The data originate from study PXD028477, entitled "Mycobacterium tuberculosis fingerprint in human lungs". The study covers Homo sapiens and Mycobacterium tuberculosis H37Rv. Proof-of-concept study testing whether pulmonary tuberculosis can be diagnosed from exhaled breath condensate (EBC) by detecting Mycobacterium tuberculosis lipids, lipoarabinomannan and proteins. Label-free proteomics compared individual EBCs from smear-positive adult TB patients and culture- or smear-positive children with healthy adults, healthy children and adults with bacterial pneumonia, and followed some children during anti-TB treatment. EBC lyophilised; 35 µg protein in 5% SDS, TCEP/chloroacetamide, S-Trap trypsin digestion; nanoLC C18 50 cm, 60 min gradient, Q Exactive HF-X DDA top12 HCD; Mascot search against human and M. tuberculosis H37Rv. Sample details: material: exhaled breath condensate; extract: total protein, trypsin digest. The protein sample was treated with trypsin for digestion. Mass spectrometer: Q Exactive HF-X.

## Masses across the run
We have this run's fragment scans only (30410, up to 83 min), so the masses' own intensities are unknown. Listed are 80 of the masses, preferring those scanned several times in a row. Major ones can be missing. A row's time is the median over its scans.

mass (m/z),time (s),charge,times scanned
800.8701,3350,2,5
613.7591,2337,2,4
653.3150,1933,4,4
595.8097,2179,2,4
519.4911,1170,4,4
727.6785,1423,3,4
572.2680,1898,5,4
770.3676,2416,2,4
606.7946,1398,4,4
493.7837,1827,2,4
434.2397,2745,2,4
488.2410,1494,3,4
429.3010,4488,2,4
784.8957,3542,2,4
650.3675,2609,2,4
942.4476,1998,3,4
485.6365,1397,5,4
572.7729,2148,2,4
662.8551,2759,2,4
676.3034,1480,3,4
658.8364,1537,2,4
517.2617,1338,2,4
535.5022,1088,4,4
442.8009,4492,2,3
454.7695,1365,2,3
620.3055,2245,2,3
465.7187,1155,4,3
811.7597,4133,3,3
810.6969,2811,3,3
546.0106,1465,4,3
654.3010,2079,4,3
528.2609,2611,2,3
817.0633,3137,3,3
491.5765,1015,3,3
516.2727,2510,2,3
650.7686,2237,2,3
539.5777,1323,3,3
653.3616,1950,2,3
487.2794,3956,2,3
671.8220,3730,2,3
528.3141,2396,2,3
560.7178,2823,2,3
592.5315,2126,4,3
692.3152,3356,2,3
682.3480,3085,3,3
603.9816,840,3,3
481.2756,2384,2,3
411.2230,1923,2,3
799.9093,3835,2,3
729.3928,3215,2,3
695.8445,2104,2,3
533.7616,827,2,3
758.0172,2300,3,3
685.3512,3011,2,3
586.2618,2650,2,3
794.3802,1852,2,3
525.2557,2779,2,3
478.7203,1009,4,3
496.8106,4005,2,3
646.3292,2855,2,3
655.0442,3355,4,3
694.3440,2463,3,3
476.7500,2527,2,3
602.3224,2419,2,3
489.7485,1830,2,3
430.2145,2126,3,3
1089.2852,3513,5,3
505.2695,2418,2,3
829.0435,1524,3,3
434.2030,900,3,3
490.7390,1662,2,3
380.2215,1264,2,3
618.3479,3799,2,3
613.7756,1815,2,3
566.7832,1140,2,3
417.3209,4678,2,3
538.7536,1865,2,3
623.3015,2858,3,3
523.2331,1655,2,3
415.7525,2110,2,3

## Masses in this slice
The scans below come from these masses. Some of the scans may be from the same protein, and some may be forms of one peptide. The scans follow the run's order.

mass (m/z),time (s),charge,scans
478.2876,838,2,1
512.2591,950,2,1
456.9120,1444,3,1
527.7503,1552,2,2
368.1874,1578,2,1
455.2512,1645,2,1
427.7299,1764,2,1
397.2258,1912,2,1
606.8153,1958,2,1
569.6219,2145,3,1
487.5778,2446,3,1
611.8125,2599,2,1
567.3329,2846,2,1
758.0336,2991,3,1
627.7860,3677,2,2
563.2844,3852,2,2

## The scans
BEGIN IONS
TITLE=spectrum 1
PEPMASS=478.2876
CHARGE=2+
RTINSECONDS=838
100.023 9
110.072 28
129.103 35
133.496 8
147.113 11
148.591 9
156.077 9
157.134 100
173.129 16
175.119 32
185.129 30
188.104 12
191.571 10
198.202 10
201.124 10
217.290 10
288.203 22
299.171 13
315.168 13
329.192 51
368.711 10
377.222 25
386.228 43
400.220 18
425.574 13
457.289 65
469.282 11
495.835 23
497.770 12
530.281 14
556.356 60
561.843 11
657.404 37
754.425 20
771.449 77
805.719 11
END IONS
Peptide: AINTVKPGR - 0.99
Protein: Methionine aminopeptidase 2 (map, P9WK19)
Identified fragments: 157.134 a2 | 173.129 int. TV-CO | 175.119 y1 | 185.129 b2 | 201.124 int. TV | 299.171 b3 | 315.168 int. NTV | 329.192 y3 | 377.222 y7-H2O^2+ | 386.228 y7^2+ | 400.220 b4 | 457.289 y4 | 469.282 precursor-H2O^2+ | 556.356 y5 | 657.404 y6 | 754.425 y7-NH3 | 771.449 y7

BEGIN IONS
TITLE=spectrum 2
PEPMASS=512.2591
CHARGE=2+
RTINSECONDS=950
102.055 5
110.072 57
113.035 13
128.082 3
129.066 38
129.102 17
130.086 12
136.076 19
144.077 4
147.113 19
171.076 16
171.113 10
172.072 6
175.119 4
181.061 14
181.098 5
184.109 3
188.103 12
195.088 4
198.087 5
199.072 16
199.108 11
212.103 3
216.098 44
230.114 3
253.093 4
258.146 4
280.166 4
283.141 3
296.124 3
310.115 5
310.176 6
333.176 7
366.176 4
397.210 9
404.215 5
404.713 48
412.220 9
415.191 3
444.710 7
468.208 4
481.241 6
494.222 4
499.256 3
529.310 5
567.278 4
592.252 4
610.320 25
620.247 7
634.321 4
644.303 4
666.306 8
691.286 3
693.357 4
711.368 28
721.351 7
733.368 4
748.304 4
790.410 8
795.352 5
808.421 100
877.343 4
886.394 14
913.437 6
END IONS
Peptide: TNPTVNSYK - 0.99
Protein: Glutamine synthetase (glnA1, P9WN39)
Identified fragments: 129.102 y1-H2O | 130.086 y1-NH3 | 136.076 imm Y | 147.113 y1 | 171.113 int. PT-CO | 181.098 int. PT-H2O | 184.109 int. NP-CO | 188.103 a2 | 198.087 b2-H2O | 199.072 b2-NH3 | 199.108 int. PT | 212.103 int. NP | 216.098 b2 | 296.124 b3-NH3 | 310.176 y2 | 397.210 y3 | 404.713 y7^2+ | 412.220 int. NPTV | 494.222 y4-NH3 | 610.320 y5 | 693.357 y6-H2O | 711.368 y6 | 790.410 y7-H2O | 808.421 y7

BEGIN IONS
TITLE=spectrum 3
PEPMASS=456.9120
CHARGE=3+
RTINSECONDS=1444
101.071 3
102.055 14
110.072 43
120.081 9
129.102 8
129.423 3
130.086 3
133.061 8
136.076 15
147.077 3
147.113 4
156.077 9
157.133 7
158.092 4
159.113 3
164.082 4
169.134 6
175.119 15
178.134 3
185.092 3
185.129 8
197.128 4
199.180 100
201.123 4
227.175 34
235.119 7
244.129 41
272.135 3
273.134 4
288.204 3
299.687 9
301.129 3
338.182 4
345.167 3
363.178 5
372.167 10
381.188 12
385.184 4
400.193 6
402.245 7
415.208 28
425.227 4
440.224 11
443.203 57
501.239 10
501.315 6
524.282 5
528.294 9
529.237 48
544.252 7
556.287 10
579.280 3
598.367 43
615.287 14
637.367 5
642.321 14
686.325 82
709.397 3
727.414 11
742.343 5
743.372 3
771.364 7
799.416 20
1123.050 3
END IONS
Peptide: RENEIEPVNIR - 0.99
Protein: Glutamine synthetase (glnA1, P9WN39)
Identified fragments: 102.055 imm E | 158.092 y1-NH3 | 175.119 y1 | 288.204 y2 | 299.687 y5^2+ | 400.193 b3 | 402.245 y3 | 501.239 a4 | 501.315 y4 | 529.237 b4 | 598.367 y5 | 642.321 b5 | 709.397 y6-H2O | 727.414 y6 | 743.372 a6 | 771.364 b6

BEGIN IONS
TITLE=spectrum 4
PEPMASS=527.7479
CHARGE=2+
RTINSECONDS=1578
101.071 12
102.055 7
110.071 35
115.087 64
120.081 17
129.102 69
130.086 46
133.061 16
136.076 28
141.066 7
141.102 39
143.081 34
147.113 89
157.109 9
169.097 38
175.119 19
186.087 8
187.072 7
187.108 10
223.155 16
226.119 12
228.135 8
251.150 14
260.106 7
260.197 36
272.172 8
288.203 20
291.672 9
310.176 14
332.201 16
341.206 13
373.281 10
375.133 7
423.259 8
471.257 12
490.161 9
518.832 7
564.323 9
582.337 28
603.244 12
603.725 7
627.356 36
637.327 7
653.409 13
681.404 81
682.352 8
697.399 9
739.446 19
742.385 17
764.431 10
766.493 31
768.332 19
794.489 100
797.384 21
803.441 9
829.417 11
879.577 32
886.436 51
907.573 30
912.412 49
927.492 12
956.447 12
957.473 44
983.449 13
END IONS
Peptide: AADDMQLYK - 0.99
Protein: Glutamine synthetase (glnA1, P9WN39)
Identified fragments: 101.071 imm Q | 115.087 a2 | 129.102 y1-H2O | 130.086 y1-NH3 | 136.076 imm Y | 143.081 b2 | 147.113 y1 | 310.176 y2 | 375.133 int. DMQ | 423.259 y3 | 490.161 int. DDMQ | 682.352 y5 | 797.384 y6 | 912.412 y7 | 983.449 y8

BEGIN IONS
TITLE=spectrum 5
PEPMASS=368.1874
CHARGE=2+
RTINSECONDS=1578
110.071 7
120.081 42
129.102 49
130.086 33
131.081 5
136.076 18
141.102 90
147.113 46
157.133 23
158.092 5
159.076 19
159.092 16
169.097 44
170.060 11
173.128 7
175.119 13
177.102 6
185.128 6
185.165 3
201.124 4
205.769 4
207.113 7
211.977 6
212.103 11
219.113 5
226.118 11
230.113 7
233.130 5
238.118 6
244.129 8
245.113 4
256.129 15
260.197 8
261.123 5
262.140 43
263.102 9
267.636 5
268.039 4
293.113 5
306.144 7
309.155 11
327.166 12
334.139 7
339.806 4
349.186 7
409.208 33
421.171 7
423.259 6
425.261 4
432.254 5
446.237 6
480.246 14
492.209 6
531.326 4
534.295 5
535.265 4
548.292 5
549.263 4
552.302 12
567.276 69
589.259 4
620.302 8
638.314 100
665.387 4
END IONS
Peptide: PASAFDK - 0.99
Protein: Glutamine synthetase (glnA1, P9WN39)
Identified fragments: 120.081 imm F | 129.102 y1-H2O | 130.086 y1-NH3 | 131.081 int. AS-CO | 141.102 a2 | 147.113 y1 | 159.076 int. AS | 169.097 b2 | 212.103 int. ASA-H2O | 219.113 int. AF | 230.113 int. ASA | 238.118 b3-H2O | 244.129 y2-H2O | 245.113 y2-NH3 | 256.129 b3 | 262.140 y2 | 263.102 int. FD | 306.144 int. SAF | 309.155 b4-H2O | 327.166 b4 | 334.139 int. AFD | 409.208 y3 | 421.171 int. SAFD | 480.246 y4 | 549.263 y5-H2O | 567.276 y5 | 589.259 b6 | 620.302 y6-H2O | 638.314 y6

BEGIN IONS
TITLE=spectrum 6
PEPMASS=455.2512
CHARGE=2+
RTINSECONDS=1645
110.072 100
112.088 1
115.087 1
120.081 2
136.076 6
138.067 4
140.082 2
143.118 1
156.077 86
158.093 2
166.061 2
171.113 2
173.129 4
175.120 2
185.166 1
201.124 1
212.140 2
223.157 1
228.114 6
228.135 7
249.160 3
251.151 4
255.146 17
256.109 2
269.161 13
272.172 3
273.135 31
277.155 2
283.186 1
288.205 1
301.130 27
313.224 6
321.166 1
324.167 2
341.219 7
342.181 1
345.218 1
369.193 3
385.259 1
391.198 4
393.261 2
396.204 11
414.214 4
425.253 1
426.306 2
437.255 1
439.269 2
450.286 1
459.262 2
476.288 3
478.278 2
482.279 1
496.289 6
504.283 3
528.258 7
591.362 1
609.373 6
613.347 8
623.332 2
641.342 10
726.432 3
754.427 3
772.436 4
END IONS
Peptide: HYIGGLLH - 0.99
Protein: Glutamine synthetase (glnA1, P9WN39)
Identified fragments: 110.072 imm H | 136.076 imm Y | 138.067 y1-H2O | 143.118 int. IG-CO | 156.077 y1 | 171.113 int. IG | 228.135 int. IGG | 249.160 int. YI-CO | 251.151 y2-H2O | 269.161 y2 | 273.135 a2 | 277.155 int. YI | 301.130 b2 | 341.219 int. IGGL | 391.198 int. YIGG | 396.204 b3-H2O | 414.214 b3 | 439.269 y4 | 496.289 y5 | 528.258 b5 | 609.373 y6 | 613.347 a6 | 623.332 b6-H2O | 641.342 b6 | 726.432 a7 | 754.427 b7 | 772.436 y7

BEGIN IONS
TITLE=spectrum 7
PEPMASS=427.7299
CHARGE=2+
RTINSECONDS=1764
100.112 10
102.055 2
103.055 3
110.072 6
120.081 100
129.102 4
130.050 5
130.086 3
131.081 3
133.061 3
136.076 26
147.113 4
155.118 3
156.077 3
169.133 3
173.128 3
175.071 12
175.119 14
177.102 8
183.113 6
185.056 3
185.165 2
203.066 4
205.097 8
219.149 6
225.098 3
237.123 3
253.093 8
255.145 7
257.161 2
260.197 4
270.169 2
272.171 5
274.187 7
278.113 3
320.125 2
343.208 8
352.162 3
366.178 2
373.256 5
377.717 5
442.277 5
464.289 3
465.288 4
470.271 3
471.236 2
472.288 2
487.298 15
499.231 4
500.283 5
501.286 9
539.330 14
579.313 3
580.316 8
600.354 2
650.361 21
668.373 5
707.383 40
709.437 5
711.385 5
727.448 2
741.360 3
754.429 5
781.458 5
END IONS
Peptide: FGYNVVR - 0.99
Protein: Methionine aminopeptidase 2 (map, P9WK19)
Identified fragments: 120.081 imm F | 136.076 imm Y | 175.119 y1 | 177.102 a2 | 205.097 b2 | 257.161 y2-NH3 | 274.187 y2 | 278.113 int. YN | 373.256 y3 | 470.271 y4-NH3 | 487.298 y4 | 650.361 y5 | 707.383 y6

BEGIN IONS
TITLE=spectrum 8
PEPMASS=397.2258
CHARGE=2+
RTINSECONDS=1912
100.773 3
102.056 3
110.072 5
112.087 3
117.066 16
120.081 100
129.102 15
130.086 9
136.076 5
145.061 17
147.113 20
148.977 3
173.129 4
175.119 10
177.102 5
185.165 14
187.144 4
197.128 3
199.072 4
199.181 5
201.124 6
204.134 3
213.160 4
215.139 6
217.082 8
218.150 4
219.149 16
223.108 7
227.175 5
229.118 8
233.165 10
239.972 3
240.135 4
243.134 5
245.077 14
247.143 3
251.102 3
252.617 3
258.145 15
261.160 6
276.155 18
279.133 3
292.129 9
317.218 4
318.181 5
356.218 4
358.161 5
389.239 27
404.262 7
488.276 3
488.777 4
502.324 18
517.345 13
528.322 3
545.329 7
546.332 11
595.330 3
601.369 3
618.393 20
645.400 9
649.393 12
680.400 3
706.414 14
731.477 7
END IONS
Peptide: SGFILEK - 0.99
Protein: Glutamine synthetase (glnA1, P9WN39)
Identified fragments: 102.056 imm E | 117.066 a2 | 120.081 imm F | 129.102 y1-H2O | 130.086 y1-NH3 | 145.061 b2 | 147.113 y1 | 199.181 int. IL-CO | 215.139 int. LE-CO | 227.175 int. IL | 233.165 int. FI-CO | 243.134 int. LE | 258.145 y2-H2O | 261.160 int. FI | 276.155 y2 | 292.129 b3 | 318.181 int. GFI | 356.218 int. ILE | 389.239 y3 | 502.324 y4 | 649.393 y5 | 706.414 y6

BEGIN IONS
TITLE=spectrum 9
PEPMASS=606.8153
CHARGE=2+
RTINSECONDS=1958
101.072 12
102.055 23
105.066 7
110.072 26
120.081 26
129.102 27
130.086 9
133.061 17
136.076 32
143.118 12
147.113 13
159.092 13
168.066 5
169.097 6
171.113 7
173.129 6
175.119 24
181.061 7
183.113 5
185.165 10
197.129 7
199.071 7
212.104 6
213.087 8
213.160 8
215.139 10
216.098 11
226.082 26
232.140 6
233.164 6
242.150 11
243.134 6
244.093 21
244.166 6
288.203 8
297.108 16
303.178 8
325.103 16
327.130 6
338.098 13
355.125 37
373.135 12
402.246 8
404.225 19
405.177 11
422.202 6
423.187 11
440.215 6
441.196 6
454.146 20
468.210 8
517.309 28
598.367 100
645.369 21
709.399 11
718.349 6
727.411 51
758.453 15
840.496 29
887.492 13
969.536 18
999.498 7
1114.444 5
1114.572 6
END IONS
Against scan 3, the neutral mass is about 156.10 Da lighter. The peaks in common include scan 3's y1, y2, y3, y5 and y6. Shifted by that mass: scan 3's b3 to 244.093 (b2 here), b4 to 373.135 (b3 here).
Peptide: ENEIEPVNIR - 0.99
Protein: Glutamine synthetase (glnA1, P9WN39)
Identified fragments: 102.055 a1 | 175.119 y1 | 197.129 int. PV | 215.139 int. EI-CO | 216.098 a2 | 226.082 b2-H2O | 243.134 int. EI | 244.093 b2 | 288.203 y2 | 355.125 b3-H2O | 373.135 b3 | 402.246 y3 | 440.215 int. EPVN | 468.210 b4-H2O | 598.367 y5 | 709.399 y6-H2O | 727.411 y6 | 840.496 y7 | 969.536 y8

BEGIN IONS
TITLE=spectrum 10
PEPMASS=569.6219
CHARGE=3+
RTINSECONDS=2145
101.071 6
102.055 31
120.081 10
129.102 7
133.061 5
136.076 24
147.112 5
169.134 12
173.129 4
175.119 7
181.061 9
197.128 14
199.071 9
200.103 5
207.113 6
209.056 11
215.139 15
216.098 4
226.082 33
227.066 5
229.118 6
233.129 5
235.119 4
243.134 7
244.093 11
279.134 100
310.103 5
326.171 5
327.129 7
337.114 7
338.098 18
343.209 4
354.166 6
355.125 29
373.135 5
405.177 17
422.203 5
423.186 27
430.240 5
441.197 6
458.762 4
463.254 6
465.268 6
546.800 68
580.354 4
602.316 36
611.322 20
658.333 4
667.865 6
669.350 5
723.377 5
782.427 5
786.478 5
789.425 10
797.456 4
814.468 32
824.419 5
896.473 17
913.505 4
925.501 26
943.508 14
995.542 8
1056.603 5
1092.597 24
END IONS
Compared with scan 9, this peptide measures about 494.23 Da heavier. Shared peaks include that scan's b2 and b3. Moved by the same mass: that scan's y1 to 669.350 (y5 here), y2 to 782.427 (y6 here), y3 to 896.473 (y7 here), y5 to 1092.597 (y9 here).
Peptide: ENEIEPVNIRPHPY - 0.99
Protein: Glutamine synthetase (glnA1, P9WN39)
Identified fragments: 102.055 a1 | 136.076 imm Y | 169.134 int. PV-CO | 197.128 int. PV | 215.139 int. EI-CO | 216.098 a2 | 226.082 b2-H2O | 227.066 b2-NH3 | 235.119 int. PH | 243.134 int. EI | 244.093 b2 | 279.134 y2 | 326.171 int. EPV | 355.125 b3-H2O | 373.135 b3 | 546.800 y9^2+ | 580.354 int. PVNIR | 602.316 y10-H2O^2+ | 611.322 y10^2+ | 667.865 y11^2+ | 669.350 y5 | 723.377 y12-H2O^2+ | 782.427 y6 | 896.473 y7 | 995.542 y8 | 1092.597 y9

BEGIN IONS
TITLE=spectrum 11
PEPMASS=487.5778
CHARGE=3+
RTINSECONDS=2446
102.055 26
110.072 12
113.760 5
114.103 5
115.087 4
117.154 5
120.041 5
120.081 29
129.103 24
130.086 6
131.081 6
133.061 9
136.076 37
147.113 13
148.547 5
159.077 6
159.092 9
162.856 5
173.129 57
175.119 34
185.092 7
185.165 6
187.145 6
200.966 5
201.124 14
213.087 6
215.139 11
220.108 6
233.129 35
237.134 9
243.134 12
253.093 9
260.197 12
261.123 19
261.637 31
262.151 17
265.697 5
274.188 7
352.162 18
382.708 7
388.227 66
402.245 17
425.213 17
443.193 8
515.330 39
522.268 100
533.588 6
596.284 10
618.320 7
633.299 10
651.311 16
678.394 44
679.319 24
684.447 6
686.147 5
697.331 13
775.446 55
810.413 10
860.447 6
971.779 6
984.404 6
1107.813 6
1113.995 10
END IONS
Peptide: VHDPFTLEPYSR - 0.99
Protein: Glutamine synthetase (glnA1, P9WN39)
Identified fragments: 102.055 imm E | 110.072 imm H | 120.081 imm F | 136.076 imm Y | 175.119 y1 | 237.134 b2 | 261.637 y4^2+ | 262.151 y2 | 352.162 b3 | 425.213 y3 | 522.268 y4 | 596.284 b5 | 633.299 y5-H2O | 651.311 y5 | 679.319 b6-H2O | 697.331 b6 | 810.413 b7

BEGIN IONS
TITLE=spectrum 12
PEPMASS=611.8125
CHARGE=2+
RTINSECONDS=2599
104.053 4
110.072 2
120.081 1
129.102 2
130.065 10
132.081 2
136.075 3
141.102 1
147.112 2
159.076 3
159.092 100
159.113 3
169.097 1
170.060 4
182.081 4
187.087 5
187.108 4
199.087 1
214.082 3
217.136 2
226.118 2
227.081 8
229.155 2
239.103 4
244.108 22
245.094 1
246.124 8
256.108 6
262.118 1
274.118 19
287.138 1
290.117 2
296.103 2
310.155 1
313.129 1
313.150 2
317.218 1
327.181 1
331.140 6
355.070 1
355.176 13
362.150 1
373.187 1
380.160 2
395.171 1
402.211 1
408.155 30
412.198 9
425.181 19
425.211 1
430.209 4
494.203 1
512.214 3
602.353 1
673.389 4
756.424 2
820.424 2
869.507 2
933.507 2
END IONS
Peptide: SAMLM[Oxidation]AGLDGIK - 0.90
Protein: Glutamine synthetase (glnA1, P9WN39)
Identified fragments: 104.053 imm M | 129.102 y1-H2O | 147.112 y1 | 159.076 b2 | 290.117 b3 | 317.218 y3 | 602.353 y6 | 673.389 y7 | 756.424 y8-CH4SO | 820.424 y8 | 869.507 y9-CH4SO | 933.507 y9

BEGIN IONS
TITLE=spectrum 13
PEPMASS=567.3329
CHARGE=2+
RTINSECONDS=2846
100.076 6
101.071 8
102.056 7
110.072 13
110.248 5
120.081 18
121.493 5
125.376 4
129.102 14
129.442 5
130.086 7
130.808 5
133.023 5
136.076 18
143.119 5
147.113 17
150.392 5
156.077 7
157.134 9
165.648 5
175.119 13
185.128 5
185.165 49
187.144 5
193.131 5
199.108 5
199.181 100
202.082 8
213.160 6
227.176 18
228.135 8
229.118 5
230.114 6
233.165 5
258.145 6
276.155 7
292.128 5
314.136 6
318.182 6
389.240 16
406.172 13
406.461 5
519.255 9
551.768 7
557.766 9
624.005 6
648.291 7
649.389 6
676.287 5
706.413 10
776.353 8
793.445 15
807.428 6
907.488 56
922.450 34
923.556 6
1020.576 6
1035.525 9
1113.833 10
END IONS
Relative to scan 8, this peptide measures about 340.21 Da heavier. Shared peaks include scan 8's y1, y2, y3, y5 and y6.
Peptide: LINSGFILEK - 0.99
Protein: Glutamine synthetase (glnA1, P9WN39)
Identified fragments: 102.056 imm E | 120.081 imm F | 129.102 y1-H2O | 130.086 y1-NH3 | 147.113 y1 | 199.181 a2 | 202.082 int. NS | 227.176 b2 | 228.135 int. IN | 258.145 y2-H2O | 276.155 y2 | 292.128 int. SGF | 318.182 int. GFI | 389.240 y3 | 406.172 int. NSGF | 649.389 y5 | 706.413 y6 | 793.445 y7 | 907.488 y8 | 1020.576 y9

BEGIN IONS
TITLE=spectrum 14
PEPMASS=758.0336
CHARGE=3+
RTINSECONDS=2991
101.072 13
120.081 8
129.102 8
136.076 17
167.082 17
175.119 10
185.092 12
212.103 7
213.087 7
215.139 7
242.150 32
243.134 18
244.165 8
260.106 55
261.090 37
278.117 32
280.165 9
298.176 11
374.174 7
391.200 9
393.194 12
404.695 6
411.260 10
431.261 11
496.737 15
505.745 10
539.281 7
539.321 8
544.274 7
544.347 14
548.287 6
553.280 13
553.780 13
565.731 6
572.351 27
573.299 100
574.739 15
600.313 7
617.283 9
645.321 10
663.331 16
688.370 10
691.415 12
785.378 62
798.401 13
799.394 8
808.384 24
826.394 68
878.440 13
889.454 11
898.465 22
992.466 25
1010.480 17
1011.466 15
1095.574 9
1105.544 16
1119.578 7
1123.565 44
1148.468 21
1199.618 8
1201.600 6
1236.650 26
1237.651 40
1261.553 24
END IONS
Peptide: GFQSIHESDM[Oxidation]LLLPDPETAR - 0.90
Protein: Glutamine synthetase (glnA1, P9WN39)
Identified fragments: 101.072 imm Q | 120.081 imm F | 175.119 y1 | 393.194 y7^2+ | 565.731 b10-H2O^2+ | 573.299 y5 | 574.739 b10^2+ | 785.378 y7 | 898.465 y8 | 1148.468 b10 | 1261.553 b11

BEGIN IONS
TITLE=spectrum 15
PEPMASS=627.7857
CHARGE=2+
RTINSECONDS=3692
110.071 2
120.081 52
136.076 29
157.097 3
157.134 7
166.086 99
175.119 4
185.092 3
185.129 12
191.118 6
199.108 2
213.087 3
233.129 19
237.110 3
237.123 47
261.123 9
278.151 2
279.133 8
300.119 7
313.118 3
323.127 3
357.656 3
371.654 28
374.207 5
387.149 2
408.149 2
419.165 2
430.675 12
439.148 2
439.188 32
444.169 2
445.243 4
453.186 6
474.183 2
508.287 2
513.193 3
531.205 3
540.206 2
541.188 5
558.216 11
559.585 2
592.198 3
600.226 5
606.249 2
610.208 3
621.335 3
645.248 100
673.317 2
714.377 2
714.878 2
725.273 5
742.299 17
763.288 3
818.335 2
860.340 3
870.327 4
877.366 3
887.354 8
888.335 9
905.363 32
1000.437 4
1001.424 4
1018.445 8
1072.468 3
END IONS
Peptide: SPDSSGNPYLAF - 0.95
Protein: Glutamine synthetase (glnA1, P9WN39)
Identified fragments: 120.081 imm F | 136.076 imm Y | 157.097 a2 | 157.134 int. LA-CO | 166.086 y1 | 185.092 b2 | 185.129 int. LA | 213.087 int. PD | 233.129 int. PY-CO | 237.123 y2 | 261.123 int. PY | 300.119 b3 | 374.207 int. PYL | 387.149 b4 | 444.169 int. PDSSG | 445.243 int. PYLA | 474.183 b5 | 513.193 b6-H2O | 531.205 b6 | 558.216 int. PDSSGN | 645.248 b7 | 725.273 b8-NH3 | 742.299 b8 | 877.366 a9 | 887.354 b9-H2O | 888.335 b9-NH3 | 905.363 b9 | 1000.437 b10-H2O | 1001.424 b10-NH3 | 1018.445 b10

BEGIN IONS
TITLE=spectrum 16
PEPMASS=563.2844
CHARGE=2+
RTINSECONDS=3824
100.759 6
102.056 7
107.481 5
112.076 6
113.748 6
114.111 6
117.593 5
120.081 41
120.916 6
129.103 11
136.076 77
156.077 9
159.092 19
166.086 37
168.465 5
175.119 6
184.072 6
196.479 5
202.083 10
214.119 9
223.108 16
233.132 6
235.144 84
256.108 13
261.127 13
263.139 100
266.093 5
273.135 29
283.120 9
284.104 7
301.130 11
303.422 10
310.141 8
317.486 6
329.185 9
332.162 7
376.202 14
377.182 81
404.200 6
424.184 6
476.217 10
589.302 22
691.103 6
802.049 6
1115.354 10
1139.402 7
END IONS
Peptide: M[Oxidation]LTNLINSGF - 0.99
Protein: Glutamine synthetase (glnA1, P9WN39)
Identified fragments: 120.081 imm F | 166.086 y1 | 223.108 y2 | 233.132 a2 | 261.127 b2 | 310.141 y3 | 329.185 int. LTN | 424.184 y4 | 476.217 b4 | 589.302 b5

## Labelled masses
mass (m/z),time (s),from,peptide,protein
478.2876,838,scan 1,AINTVKPGR,map
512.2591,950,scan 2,TNPTVNSYK,glnA1
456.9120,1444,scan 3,RENEIEPVNIR,glnA1
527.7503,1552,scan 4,AADDMQLYK,glnA1
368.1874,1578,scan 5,PASAFDK,glnA1
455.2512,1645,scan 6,HYIGGLLH,glnA1
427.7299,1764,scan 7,FGYNVVR,map
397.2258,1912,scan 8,SGFILEK,glnA1
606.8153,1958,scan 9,ENEIEPVNIR,glnA1
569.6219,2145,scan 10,ENEIEPVNIRPHPY,glnA1
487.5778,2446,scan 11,VHDPFTLEPYSR,glnA1
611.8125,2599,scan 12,SAMLM[Oxidation]AGLDGIK,glnA1
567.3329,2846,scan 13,LINSGFILEK,glnA1
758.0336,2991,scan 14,GFQSIHESDM[Oxidation]LLLPDPETAR,glnA1
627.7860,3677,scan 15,SPDSSGNPYLAF,glnA1
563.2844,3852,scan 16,M[Oxidation]LTNLINSGF,glnA1

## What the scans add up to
- Scans 1 and 7: 2 peptides of Methionine aminopeptidase 2 (map, P9WK19). These scans cover residues 170-178 and 194-200 of its 285 residues.
- Scans 2, 3, 4, 5, 6, 8, 9, 10, 11, 12, 13, 14, 15 and 16: 14 peptides of Glutamine synthetase (glnA1, P9WN39). These scans cover residues 38-44, 60-79, 95-106, 202-215, 238-246, 304-311, 320-328, 369-392 and 456-470 of its 478 residues.